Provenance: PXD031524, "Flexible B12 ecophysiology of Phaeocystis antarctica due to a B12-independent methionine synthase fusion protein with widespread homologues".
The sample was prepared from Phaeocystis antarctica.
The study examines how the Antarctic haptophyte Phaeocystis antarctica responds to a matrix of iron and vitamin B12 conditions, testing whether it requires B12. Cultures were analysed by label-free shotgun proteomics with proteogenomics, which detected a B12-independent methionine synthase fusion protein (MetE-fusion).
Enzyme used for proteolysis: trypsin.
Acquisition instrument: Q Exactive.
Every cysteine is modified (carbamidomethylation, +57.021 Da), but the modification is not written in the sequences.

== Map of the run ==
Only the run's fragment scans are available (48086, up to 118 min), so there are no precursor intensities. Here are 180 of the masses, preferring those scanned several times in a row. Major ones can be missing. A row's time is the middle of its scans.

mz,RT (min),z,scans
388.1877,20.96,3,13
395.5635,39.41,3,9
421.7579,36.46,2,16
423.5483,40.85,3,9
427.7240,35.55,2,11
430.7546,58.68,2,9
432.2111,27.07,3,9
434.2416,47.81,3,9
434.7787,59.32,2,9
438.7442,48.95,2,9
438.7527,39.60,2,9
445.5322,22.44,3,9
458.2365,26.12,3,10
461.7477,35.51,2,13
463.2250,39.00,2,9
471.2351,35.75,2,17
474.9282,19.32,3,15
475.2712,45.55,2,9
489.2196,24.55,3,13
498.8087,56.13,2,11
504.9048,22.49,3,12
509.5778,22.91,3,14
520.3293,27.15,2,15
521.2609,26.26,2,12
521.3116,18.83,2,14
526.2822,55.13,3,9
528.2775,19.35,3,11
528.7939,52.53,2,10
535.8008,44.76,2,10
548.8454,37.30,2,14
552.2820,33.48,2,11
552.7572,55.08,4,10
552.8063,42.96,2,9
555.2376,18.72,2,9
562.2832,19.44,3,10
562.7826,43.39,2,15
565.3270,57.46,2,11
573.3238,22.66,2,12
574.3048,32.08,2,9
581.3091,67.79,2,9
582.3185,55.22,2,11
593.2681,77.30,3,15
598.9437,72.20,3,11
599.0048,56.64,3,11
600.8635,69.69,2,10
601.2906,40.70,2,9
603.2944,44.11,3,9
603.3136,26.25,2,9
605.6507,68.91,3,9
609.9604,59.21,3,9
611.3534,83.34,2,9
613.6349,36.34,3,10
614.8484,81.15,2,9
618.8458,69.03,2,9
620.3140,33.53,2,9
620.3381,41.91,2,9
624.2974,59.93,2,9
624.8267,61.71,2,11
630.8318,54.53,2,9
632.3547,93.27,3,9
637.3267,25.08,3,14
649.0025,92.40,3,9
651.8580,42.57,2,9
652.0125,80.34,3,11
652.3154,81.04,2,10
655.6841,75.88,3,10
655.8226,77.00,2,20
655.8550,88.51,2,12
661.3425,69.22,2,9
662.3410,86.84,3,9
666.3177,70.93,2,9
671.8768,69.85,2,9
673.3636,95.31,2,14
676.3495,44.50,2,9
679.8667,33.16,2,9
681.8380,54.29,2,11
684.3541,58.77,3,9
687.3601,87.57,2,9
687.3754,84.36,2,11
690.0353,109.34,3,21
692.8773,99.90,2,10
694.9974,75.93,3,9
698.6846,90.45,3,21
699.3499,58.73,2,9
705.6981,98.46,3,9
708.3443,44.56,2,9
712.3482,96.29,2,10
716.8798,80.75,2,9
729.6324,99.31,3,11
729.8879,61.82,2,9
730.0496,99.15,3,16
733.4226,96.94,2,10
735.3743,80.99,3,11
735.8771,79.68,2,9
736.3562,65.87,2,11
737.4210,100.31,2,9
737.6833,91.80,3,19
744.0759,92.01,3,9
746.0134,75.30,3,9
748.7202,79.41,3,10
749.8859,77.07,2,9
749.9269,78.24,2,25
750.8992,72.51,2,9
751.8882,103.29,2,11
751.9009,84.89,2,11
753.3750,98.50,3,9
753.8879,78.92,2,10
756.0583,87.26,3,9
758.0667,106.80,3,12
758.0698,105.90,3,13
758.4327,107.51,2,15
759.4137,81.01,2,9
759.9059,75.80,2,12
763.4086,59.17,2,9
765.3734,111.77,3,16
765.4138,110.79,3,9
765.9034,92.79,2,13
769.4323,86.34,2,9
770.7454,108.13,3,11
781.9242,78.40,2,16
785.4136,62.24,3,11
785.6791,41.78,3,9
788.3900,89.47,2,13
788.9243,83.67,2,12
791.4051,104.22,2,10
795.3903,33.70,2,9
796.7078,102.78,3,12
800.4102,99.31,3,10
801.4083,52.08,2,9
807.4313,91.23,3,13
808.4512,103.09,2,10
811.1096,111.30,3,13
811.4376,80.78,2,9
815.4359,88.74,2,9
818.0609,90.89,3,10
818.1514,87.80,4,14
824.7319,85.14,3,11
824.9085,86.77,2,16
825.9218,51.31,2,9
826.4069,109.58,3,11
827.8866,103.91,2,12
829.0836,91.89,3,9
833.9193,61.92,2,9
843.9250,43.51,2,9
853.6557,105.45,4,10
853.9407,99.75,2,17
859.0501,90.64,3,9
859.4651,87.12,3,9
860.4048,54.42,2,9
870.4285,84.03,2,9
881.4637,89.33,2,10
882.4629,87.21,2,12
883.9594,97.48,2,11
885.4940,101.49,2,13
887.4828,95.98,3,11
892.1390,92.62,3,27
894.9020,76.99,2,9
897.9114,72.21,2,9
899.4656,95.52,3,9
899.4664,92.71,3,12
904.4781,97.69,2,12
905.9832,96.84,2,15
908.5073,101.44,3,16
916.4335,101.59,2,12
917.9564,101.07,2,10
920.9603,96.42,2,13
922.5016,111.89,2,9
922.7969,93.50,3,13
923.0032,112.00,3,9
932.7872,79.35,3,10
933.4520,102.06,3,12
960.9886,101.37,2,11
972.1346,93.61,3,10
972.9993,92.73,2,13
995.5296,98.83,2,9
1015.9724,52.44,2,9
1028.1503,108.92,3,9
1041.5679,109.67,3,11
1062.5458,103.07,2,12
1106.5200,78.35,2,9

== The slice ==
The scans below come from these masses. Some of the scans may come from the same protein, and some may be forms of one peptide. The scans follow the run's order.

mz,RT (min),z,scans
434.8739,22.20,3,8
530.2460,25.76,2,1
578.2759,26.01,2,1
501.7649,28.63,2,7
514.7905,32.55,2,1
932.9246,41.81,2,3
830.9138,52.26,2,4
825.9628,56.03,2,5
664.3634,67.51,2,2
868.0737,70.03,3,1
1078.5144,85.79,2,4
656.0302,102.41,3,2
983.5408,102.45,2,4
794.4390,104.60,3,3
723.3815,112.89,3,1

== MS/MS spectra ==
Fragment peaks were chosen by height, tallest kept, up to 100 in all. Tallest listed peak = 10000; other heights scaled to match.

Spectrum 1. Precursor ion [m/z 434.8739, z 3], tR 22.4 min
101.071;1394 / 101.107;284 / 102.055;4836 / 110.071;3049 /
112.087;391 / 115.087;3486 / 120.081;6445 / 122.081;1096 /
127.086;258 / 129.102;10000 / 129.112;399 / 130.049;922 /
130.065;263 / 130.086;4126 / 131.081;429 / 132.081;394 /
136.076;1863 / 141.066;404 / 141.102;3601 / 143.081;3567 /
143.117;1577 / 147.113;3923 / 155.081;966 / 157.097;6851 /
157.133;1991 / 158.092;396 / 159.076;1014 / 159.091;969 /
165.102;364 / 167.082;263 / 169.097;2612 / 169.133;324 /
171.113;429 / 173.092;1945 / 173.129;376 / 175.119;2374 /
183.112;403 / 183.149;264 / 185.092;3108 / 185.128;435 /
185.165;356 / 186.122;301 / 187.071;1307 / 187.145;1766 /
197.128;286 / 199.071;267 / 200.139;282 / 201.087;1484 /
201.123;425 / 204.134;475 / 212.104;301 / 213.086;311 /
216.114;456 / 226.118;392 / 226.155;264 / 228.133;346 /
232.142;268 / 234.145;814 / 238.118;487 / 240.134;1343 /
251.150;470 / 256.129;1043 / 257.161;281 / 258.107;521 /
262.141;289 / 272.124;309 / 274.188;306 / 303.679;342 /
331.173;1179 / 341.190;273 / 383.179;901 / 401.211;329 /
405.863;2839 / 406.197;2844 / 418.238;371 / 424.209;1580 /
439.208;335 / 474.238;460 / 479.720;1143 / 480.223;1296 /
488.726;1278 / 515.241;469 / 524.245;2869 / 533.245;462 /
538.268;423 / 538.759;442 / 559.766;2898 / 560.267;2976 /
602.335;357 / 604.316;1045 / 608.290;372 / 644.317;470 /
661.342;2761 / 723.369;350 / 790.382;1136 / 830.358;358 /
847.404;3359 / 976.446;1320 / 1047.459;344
Peak labels:
m/z 147.113: y1
m/z 262.141: y2
m/z 418.238: y3
m/z 604.316: y4
m/z 661.342: y5
m/z 331.173: y5^2
m/z 790.382: y6
m/z 847.404: y7
m/z 424.209: y7^2
m/z 976.446: y8
m/z 488.726: y8^2
m/z 524.245: y9^2
m/z 559.766: y10^2
m/z 608.290: y11^2
m/z 405.863: y11^3
m/z 185.092: b2
m/z 256.129: b3
m/z 129.102: y1-18
m/z 130.086: y1-17
m/z 401.211: y3-17
m/z 644.317: y5-17
m/z 479.720: y8-18^2
m/z 515.241: y9-18^2
m/z 167.082: b2-18
m/z 238.118: b3-18
m/z 157.097: a2
m/z 228.133: a3
m/z 240.134: int PAA
m/z 258.107: int AEG
m/z 272.124: int AAE
m/z 101.107: K immonium
m/z 102.055: E immonium
m/z 112.087: R-17 immonium
m/z 129.112: R immonium
m/z 159.091: W immonium
m/z 406.197: y11^3 M+1
m/z 480.223: y8-18^2 M+1
m/z 560.267: y10^2 M+1
Candidate: SPAAEGEGWRDK
Confidence in the match: 0.99

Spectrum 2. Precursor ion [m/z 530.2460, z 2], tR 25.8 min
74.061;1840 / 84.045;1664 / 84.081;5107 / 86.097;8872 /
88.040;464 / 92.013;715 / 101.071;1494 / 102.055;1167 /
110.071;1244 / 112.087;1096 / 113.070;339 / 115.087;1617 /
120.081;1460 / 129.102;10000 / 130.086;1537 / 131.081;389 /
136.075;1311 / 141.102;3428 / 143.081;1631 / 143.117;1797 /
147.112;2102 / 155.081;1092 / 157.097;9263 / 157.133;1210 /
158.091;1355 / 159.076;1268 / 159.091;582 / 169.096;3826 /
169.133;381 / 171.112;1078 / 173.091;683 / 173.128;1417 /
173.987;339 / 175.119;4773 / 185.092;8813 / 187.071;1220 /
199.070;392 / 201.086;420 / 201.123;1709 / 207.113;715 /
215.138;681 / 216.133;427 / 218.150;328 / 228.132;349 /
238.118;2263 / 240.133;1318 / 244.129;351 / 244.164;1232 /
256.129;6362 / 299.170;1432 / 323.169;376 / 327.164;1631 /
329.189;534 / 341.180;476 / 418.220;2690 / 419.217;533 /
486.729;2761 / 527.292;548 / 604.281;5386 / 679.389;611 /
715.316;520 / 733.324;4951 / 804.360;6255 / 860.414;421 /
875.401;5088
Against scan 1, the neutral mass is about 243.12 Da lighter. The peaks in common include that scan's b2 and b3. Moved by the same mass, divided by the ion's charge: that scan's y3 to 175.119 (y1 here), y5 to 418.220 (y3 here), y7 to 604.281 (y5 here), y8 to 733.324 (y6 here), y11^2 to 486.729 (y9^2 here).
Peak labels:
m/z 175.119: y1
m/z 418.220: y3
m/z 604.281: y5
m/z 733.324: y6
m/z 804.360: y7
m/z 875.401: y8
m/z 486.729: y9^2
m/z 185.092: b2
m/z 256.129: b3
m/z 327.164: b4
m/z 158.091: y1-17
m/z 715.316: y6-18
m/z 238.118: b3-18
m/z 157.097: a2
m/z 228.132: a3
m/z 299.170: a4
m/z 115.087: int AA-28
m/z 141.102: int PA-28
m/z 143.081: int AA
m/z 159.076: int EG-28
m/z 169.096: int PA
m/z 173.091: int AE-28
m/z 187.071: int EG
m/z 201.086: int AE
m/z 240.133: int PAA
m/z 84.045: E-18 immonium
m/z 102.055: E immonium
m/z 112.087: R-17 immonium
m/z 159.091: W immonium
Candidate: SPAAEGEGWR
Confidence in the match: 0.99

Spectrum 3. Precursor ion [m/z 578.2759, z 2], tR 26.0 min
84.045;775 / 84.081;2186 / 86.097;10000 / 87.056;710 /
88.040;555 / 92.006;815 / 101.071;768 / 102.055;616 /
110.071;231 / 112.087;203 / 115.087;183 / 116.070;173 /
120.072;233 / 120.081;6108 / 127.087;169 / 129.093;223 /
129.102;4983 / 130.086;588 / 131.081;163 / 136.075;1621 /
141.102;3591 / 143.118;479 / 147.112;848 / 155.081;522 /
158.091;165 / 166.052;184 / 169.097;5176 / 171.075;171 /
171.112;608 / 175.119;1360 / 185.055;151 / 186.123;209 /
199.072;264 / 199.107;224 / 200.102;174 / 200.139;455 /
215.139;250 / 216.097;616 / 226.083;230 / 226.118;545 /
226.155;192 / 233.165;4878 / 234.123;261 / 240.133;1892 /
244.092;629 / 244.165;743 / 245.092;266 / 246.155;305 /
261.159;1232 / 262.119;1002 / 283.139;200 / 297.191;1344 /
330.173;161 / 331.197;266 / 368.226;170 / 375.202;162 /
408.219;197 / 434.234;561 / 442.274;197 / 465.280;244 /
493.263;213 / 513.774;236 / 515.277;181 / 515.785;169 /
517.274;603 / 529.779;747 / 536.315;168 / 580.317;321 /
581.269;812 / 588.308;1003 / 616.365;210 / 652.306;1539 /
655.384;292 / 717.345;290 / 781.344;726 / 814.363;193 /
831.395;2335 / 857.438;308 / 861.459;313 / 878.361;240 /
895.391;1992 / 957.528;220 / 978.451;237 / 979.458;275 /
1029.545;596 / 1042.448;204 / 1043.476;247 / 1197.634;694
Peak labels:
m/z 175.119: y1
m/z 246.155: y2
m/z 434.234: y4
m/z 581.269: y5
m/z 652.306: y6
m/z 781.344: y7
m/z 895.391: y8
m/z 261.159: b2
m/z 375.202: b3
m/z 158.091: y1-17
m/z 330.173: y3-17
m/z 517.274: y5-64
m/z 588.308: y6-64
m/z 717.345: y7-64
m/z 831.395: y8-64
m/z 878.361: y8-17
m/z 233.165: a2
m/z 84.045: E-18 immonium
m/z 86.097: L/I immonium
m/z 87.056: N immonium
m/z 102.055: E immonium
m/z 112.087: R-17 immonium
m/z 120.081: F immonium
Candidate: IFNEAM(ox)STAR
Confidence in the match: 0.99

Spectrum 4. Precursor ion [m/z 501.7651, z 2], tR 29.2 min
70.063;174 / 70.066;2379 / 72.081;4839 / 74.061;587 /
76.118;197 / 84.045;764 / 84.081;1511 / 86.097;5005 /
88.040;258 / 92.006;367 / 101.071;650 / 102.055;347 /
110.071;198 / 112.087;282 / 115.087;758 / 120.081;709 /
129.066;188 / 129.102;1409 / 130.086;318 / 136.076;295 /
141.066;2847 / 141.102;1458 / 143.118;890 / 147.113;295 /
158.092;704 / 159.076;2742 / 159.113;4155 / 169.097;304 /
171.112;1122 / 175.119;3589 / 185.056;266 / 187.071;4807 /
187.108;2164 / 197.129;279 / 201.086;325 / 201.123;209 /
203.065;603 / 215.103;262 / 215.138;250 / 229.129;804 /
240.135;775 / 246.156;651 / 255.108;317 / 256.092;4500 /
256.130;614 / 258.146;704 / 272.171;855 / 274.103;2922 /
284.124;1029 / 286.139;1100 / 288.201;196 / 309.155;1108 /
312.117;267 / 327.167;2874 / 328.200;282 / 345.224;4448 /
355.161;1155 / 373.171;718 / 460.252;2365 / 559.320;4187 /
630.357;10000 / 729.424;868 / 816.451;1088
Peak labels:
m/z 175.119: y1
m/z 246.156: y2
m/z 345.224: y3
m/z 460.252: y4
m/z 559.320: y5
m/z 630.357: y6
m/z 729.424: y7
m/z 816.451: y8
m/z 187.071: b2
m/z 274.103: b3
m/z 373.171: b4
m/z 158.092: y1-17
m/z 229.129: y2-17
m/z 328.200: y3-17
m/z 256.092: b3-18
m/z 355.161: b4-18
m/z 159.076: a2
m/z 143.118: int VA-28
m/z 159.113: int SV-28
m/z 169.097: int SV-18
m/z 171.112: int VA
m/z 185.056: int DS-18
m/z 187.108: int SV
m/z 203.065: int DS
m/z 215.103: int VD
m/z 240.135: int SVA-18
m/z 258.146: int SVA
m/z 286.139: int AVD
m/z 72.081: V immonium
m/z 88.040: D immonium
m/z 112.087: R-17 immonium
Candidate: ADSVAVDVAR
Confidence in the match: 0.99

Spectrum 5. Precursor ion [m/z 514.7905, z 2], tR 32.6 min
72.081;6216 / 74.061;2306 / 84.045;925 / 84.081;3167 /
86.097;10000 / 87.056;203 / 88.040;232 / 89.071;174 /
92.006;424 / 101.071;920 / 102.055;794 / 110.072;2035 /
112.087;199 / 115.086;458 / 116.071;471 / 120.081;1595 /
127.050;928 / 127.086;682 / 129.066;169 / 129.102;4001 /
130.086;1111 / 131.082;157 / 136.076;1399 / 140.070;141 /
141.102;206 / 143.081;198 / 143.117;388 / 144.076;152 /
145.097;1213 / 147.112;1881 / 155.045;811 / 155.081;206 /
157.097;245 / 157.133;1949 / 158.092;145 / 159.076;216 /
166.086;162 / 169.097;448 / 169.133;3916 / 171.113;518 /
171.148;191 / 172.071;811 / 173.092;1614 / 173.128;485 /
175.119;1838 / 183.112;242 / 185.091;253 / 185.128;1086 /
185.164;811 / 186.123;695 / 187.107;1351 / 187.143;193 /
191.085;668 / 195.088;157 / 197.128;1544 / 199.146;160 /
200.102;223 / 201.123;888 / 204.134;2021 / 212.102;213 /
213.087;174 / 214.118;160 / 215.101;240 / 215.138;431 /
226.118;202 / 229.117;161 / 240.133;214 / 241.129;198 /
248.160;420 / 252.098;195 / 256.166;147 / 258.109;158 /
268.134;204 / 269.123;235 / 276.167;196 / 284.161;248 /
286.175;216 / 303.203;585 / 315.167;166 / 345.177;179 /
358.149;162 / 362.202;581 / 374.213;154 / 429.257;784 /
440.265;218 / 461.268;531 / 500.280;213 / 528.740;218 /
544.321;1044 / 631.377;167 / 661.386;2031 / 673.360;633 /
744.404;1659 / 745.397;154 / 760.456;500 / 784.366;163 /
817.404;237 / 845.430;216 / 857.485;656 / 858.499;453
Peak labels:
m/z 147.112: y1
m/z 248.160: y2
m/z 362.202: y3
m/z 461.268: y4
m/z 661.386: y6
m/z 760.456: y7
m/z 429.257: y8^2
m/z 172.071: b2
m/z 269.123: b3
m/z 129.102: y1-18
m/z 130.086: y1-17
m/z 345.177: y3-17
m/z 155.045: b2-17
m/z 252.098: b3-17
m/z 144.076: a2
m/z 241.129: a3
m/z 284.161: int PVS
m/z 315.167: int VNT
m/z 72.081: V immonium
m/z 74.061: T immonium
m/z 84.081: K-17 immonium
m/z 86.097: L/I immonium
m/z 87.056: N immonium
Candidate: GNPVSIVNTK
Confidence in the match: 0.99

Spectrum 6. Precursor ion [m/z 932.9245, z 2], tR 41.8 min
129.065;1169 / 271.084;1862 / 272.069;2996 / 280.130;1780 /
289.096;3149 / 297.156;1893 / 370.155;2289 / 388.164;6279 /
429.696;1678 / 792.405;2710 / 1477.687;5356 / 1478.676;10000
Peak labels:
m/z 1477.687: y12
m/z 388.164: b4
m/z 370.155: b4-18
m/z 289.096: int CAG
Candidate: VCAGCASCRYVSFSLK
Confidence in the match: 0.60
Alternatives: another sequence or form 0.40

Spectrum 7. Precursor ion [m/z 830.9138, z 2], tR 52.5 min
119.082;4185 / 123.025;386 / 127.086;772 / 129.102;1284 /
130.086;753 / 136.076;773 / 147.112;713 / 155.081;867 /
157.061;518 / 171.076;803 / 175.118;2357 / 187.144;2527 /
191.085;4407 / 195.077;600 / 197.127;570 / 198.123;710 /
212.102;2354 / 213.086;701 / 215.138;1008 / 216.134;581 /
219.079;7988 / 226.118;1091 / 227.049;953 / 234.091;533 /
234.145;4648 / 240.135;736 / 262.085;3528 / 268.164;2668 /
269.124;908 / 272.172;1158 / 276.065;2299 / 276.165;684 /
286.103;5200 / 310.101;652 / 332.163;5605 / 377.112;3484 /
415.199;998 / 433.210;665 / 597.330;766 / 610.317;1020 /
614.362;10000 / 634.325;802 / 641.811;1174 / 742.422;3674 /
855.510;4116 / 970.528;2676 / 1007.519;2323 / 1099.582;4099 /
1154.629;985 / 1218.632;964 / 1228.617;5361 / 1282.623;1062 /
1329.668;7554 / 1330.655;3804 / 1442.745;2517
Peak labels:
m/z 175.118: y1
m/z 276.165: y2
m/z 614.362: y5
m/z 742.422: y6
m/z 855.510: y7
m/z 970.528: y8
m/z 1099.582: y9
m/z 1228.617: y10
m/z 1329.668: y11
m/z 1442.745: y12
m/z 219.079: b2
m/z 332.163: b3
m/z 433.210: b4
m/z 597.330: y5-17
m/z 155.081: b2-64
m/z 268.164: b3-64
m/z 415.199: b4-18
m/z 191.085: a2
m/z 187.144: int LT-28
m/z 197.127: int LT-18
m/z 198.123: int QP-28
m/z 215.138: int LT
m/z 226.118: int QP
Candidate: M(ox)ALTEEDIQPQLTR
Confidence in the match: 0.99

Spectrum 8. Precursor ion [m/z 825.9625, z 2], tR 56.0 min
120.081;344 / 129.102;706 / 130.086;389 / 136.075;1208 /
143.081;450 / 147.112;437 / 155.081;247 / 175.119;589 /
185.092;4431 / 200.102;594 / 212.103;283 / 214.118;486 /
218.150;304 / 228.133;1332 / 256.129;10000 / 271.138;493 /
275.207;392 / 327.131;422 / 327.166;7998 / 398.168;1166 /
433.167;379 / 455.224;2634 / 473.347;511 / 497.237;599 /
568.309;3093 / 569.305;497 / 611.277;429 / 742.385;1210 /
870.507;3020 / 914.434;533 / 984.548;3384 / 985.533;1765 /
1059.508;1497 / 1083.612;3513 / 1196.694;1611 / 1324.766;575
Peak labels:
m/z 147.112: y1
m/z 275.207: y2
m/z 473.347: y4
m/z 870.507: y8
m/z 984.548: y9
m/z 1083.612: y10
m/z 1196.694: y11
m/z 1324.766: y12
m/z 185.092: b2
m/z 256.129: b3
m/z 327.166: b4
m/z 455.224: b5
m/z 568.309: b6
m/z 129.102: y1-18
m/z 130.086: y1-17
m/z 228.133: a3
m/z 143.081: int AA
m/z 200.102: int AQ
m/z 212.103: int NP
m/z 214.118: int VN
m/z 271.138: int AAQ
m/z 398.168: int PNAD
m/z 497.237: int PNADV
Candidate: (ac)-AAAAQLVNPNADVVKK
Confidence in the match: 0.99

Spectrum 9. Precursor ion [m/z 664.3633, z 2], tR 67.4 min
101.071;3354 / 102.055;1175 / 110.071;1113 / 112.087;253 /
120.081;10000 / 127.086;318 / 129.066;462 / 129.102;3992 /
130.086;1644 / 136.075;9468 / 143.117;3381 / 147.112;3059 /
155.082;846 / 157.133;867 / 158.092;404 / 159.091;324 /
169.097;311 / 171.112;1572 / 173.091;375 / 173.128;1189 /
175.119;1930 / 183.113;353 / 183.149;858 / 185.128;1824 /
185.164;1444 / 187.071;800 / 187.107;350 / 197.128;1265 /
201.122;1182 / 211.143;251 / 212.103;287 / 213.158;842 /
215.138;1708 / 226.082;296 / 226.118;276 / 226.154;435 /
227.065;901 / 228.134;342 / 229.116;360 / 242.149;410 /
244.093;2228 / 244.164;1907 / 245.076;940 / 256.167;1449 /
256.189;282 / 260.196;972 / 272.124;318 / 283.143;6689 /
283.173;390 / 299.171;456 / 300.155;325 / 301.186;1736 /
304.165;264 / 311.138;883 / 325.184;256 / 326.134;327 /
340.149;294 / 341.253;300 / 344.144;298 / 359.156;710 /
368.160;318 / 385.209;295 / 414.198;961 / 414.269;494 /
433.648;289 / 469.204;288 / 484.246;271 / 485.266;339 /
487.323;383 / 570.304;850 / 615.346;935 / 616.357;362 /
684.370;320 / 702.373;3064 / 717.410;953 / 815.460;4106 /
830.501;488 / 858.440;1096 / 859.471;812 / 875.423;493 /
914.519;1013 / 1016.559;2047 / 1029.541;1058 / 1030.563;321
Peak labels:
m/z 147.112: y1
m/z 244.164: y2
m/z 301.186: y3
m/z 414.269: y4
m/z 615.346: y6
m/z 702.373: y7
m/z 815.460: y8
m/z 914.519: y9
m/z 171.112: b2
m/z 299.171: b3
m/z 414.198: b4
m/z 129.102: y1-18
m/z 130.086: y1-17
m/z 226.154: y2-18
m/z 283.173: y3-18
m/z 684.370: y7-18
m/z 570.304: y11-18^2
m/z 143.117: a2
m/z 101.071: Q immonium
Candidate: GLQDVLSSNLGPK
Confidence in the match: 0.99

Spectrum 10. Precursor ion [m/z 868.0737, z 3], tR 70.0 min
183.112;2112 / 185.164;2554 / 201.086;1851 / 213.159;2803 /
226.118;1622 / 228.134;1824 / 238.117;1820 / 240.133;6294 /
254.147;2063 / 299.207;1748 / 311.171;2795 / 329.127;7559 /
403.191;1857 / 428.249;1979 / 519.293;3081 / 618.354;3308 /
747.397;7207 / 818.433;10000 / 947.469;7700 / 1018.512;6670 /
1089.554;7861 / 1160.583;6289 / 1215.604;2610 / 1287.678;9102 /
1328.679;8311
Peak labels:
m/z 519.293: y5
m/z 618.354: y6
m/z 747.397: y7
m/z 818.433: y8
m/z 947.469: y9
m/z 1018.512: y10
m/z 1089.554: y11
m/z 1160.583: y12
m/z 1328.679: y14
m/z 228.134: b3
m/z 428.249: b5
m/z 403.191: y4-17
m/z 201.086: int AE
m/z 240.133: int PAA
m/z 311.171: int PAAA
m/z 329.127: int CPA
Candidate: AGVVTCPTCPACPAAAAEAEVVSSAR
Confidence in the match: 0.90

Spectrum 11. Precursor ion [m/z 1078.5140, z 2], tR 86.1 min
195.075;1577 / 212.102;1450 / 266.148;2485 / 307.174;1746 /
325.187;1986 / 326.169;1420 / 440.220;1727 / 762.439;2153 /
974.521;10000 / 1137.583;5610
Peak labels:
m/z 762.439: y8
m/z 974.521: y10
m/z 1137.583: y11
m/z 212.102: b2
m/z 325.187: b3
m/z 440.220: b4
m/z 195.075: b2-17
m/z 307.174: b3-18
Candidate: NPLDFM(ox)DGLYPDGIVTTSGK
Confidence in the match: 0.90

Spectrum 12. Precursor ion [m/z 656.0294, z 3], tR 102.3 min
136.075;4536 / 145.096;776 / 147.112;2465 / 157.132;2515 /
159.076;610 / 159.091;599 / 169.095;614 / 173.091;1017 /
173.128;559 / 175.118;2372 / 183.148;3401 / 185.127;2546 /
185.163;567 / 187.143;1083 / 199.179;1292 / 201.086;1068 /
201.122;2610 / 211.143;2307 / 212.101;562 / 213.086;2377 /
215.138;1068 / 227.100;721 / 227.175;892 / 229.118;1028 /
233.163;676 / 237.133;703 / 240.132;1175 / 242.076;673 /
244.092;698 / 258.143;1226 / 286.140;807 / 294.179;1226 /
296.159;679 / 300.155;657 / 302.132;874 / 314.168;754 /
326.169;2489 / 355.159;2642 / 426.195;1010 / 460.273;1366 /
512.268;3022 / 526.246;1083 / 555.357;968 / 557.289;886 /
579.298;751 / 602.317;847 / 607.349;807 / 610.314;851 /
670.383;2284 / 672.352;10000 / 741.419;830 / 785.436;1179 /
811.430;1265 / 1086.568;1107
Peak labels:
m/z 147.112: y1
m/z 460.273: y4
m/z 672.352: y6
m/z 785.436: y7
m/z 1086.568: y10
m/z 185.127: b2
m/z 300.155: b3
m/z 557.289: b6
m/z 258.143: y2-18
m/z 426.195: b5-18
m/z 157.132: a2
m/z 244.092: int ADG
m/z 296.159: int AEI-18
m/z 302.132: int TAE
m/z 314.168: int AEI
m/z 326.169: int IPD
m/z 512.268: int PLTAE
m/z 526.246: int PDLAE
Candidate: LADGSLIPLTAEIPDLAEK
Confidence in the match: 0.99

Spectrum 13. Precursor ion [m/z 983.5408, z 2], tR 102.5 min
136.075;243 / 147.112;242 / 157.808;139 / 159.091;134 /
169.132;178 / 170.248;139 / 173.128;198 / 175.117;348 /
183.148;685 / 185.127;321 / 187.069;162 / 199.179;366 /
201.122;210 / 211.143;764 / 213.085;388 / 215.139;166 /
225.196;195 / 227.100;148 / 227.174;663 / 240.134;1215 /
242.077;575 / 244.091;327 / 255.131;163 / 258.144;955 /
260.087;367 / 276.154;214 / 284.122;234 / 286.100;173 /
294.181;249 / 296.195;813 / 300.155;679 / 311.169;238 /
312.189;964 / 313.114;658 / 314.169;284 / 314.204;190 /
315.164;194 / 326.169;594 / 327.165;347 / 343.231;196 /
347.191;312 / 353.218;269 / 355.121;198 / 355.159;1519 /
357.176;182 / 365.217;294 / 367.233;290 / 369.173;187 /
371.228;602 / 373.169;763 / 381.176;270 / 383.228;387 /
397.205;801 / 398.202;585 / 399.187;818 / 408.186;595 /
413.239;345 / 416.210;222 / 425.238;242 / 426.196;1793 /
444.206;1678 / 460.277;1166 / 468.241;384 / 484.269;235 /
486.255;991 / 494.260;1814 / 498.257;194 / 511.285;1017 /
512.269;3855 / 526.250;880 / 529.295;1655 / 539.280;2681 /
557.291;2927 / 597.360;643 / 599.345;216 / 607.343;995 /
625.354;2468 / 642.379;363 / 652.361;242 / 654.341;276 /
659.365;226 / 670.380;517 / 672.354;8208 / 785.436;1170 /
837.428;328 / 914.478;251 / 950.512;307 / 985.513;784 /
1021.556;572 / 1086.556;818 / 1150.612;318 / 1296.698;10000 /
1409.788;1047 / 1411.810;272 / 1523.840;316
The same neutral mass as scan 12, in a different charge state and at about the same time. Shared peaks include that scan's b2, b3, b6, y1, y4, y6, y7 and y10.
Peak labels:
m/z 147.112: y1
m/z 276.154: y2
m/z 347.191: y3
m/z 460.277: y4
m/z 672.354: y6
m/z 785.436: y7
m/z 914.478: y8
m/z 985.513: y9
m/z 1086.556: y10
m/z 1296.698: y12
m/z 1409.788: y13
m/z 185.127: b2
m/z 300.155: b3
m/z 357.176: b4
m/z 444.206: b5
m/z 557.291: b6
m/z 670.380: b7
m/z 258.144: y2-18
m/z 654.341: y6-18
m/z 426.196: b5-18
m/z 539.280: b6-18
m/z 652.361: b7-18
m/z 416.210: a5
m/z 529.295: a6
m/z 642.379: a7
m/z 173.128: int SL-28
m/z 183.148: int IP-28
m/z 187.069: int AD
m/z 199.179: int LI-28
m/z 201.122: int SL
m/z 211.143: int IP
m/z 213.085: int PD
m/z 215.139: int LT
m/z 227.174: int LI
m/z 242.077: int DGS-18
m/z 244.091: int ADG
m/z 260.087: int DGS
m/z 294.181: int PLT-18
m/z 296.195: int SLI-18
m/z 312.189: int PLT
m/z 314.169: int AEI
m/z 314.204: int SLI
m/z 326.169: int IPD
m/z 371.228: int GSLI
m/z 373.169: int DGSL
m/z 383.228: int PLTA
m/z 397.205: int PDLA
m/z 512.269: int PLTAE
m/z 526.250: int PDLAE
m/z 625.354: int PLTAEI
Candidate: LADGSLIPLTAEIPDLAEK
Confidence in the match: 0.99

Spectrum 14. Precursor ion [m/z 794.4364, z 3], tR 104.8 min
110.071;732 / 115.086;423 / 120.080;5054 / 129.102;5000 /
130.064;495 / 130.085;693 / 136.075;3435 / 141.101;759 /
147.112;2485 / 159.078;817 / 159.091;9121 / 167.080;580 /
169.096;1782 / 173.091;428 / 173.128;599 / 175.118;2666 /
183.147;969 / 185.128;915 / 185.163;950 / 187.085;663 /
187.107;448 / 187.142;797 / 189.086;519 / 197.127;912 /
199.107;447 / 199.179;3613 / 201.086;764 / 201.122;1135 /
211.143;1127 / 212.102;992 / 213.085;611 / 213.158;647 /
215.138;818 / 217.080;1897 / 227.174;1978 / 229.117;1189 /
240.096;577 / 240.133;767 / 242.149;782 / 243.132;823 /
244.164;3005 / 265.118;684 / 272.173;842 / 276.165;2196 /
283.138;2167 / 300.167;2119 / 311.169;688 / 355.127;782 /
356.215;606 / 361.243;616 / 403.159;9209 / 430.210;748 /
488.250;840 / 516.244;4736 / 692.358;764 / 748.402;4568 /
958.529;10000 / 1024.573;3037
Peak labels: -
Candidate: no peptide assigned

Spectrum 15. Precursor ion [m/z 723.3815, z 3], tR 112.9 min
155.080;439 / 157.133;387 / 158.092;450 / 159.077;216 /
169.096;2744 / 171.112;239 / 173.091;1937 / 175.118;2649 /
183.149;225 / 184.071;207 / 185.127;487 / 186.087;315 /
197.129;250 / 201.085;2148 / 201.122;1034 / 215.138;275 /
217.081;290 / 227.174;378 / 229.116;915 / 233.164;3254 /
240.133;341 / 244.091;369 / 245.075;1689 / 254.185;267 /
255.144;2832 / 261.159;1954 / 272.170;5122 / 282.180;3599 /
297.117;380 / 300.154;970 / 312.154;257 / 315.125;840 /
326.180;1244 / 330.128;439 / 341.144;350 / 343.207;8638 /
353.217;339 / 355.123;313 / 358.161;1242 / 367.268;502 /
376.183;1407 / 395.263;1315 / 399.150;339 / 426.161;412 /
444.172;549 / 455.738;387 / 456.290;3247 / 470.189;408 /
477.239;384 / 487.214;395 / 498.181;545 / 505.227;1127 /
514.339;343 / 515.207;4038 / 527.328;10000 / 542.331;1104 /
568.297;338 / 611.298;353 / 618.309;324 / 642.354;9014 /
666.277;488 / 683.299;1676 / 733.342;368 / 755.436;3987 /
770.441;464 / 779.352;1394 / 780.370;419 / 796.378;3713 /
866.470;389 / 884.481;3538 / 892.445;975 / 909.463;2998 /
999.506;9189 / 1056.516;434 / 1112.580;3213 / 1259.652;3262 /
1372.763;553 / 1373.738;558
Peak labels:
m/z 175.118: y1
m/z 272.170: y2
m/z 343.207: y3
m/z 456.290: y4
m/z 527.328: y5
m/z 642.354: y6
m/z 755.436: y7
m/z 884.481: y8
m/z 999.506: y9
m/z 1112.580: y10
m/z 1259.652: y11
m/z 201.085: b2
m/z 330.128: b3
m/z 444.172: b4
m/z 515.207: b5
m/z 683.299: b7
m/z 796.378: b8
m/z 909.463: b9
m/z 158.092: y1-17
m/z 255.144: y2-17
m/z 326.180: y3-17
m/z 866.470: y8-18
m/z 426.161: b4-18
m/z 498.181: b5-17
m/z 666.277: b7-17
m/z 779.352: b8-17
m/z 892.445: b9-17
m/z 173.091: a2
m/z 487.214: a5
m/z 157.133: int AI-28
m/z 169.096: int AP
m/z 185.127: int AI
m/z 186.087: int NA
m/z 201.122: int ID-28
m/z 217.081: int DE-28
m/z 227.174: int II
m/z 229.116: int ID
m/z 233.164: int IF-28
m/z 240.133: int APA
m/z 244.091: int EN
m/z 245.075: int DE
m/z 261.159: int IF
m/z 282.180: int PAI
m/z 300.154: int IDA
m/z 353.217: int APAI
m/z 358.161: int IDE
m/z 376.183: int FID
m/z 395.263: int PAII
m/z 505.227: int FIDE
m/z 542.331: int PAIIF
Candidate: AEENAPAIIFIDEIDAIAPR
Confidence in the match: 0.99

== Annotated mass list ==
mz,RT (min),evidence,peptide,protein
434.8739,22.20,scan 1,SPAAEGEGWRDK,Zinc transporter (A0A7S0HIH8)
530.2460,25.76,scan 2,SPAAEGEGWR,Zinc transporter (A0A7S0HIH8)
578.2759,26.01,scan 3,IFNEAM(ox)STAR,AAA ATPase AAA+ lid domain-containing protein (A0A7S0EFT2)
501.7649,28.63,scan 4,ADSVAVDVAR,Zinc transporter (A0A7S0HIH8)
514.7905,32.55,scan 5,GNPVSIVNTK,Chorismate synthase (A0A7S0NGB0)
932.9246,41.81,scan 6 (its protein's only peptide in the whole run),VCAGCASCRYVSFSLK (uncertain),"Uncharacterized protein (A0A7S0F3G6), if the peptide is right (rests on one peptide)"
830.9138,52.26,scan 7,M(ox)ALTEEDIQPQLTR,Chorismate synthase (A0A7S0NGB0)
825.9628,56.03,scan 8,(ac)-AAAAQLVNPNADVVKK,T-complex protein 1 subunit zeta (A0A7S0DY82)
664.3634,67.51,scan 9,GLQDVLSSNLGPK,T-complex protein 1 subunit zeta (A0A7S0DY82)
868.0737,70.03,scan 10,AGVVTCPTCPACPAAAAEAEVVSSAR,Adenylyl-sulfate kinase (A0A7S0HQZ9)
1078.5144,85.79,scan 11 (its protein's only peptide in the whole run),NPLDFM(ox)DGLYPDGIVTTSGK,ABC transporter domain-containing protein (A0A7S0EGY2) (rests on one peptide)
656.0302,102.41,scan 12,LADGSLIPLTAEIPDLAEK,Uncharacterized protein (A0A7S0DVM9)
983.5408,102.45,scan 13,LADGSLIPLTAEIPDLAEK,Uncharacterized protein (A0A7S0DVM9)
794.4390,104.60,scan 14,not assigned,-
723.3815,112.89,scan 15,AEENAPAIIFIDEIDAIAPR,Vesicle-fusing ATPase (A0A7S0HIC7)

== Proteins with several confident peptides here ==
- Scans 1, 2 and 4: 3 peptides of Zinc transporter (PANT1444_LOCUS8299, A0A7S0HIH8). These scans cover residues 192-203 and 209-218 of its 382 residues.
- Scans 5 and 7: 2 peptides of Chorismate synthase (PANT1444_LOCUS21661, A0A7S0NGB0). These scans cover residues 32-45 and 366-375 of its 495 residues.
- Scans 8 and 9: 2 peptides of T-complex protein 1 subunit zeta (PANT1444_LOCUS1413, A0A7S0DY82). These scans cover residues 2-17 and 30-42 of its 535 residues.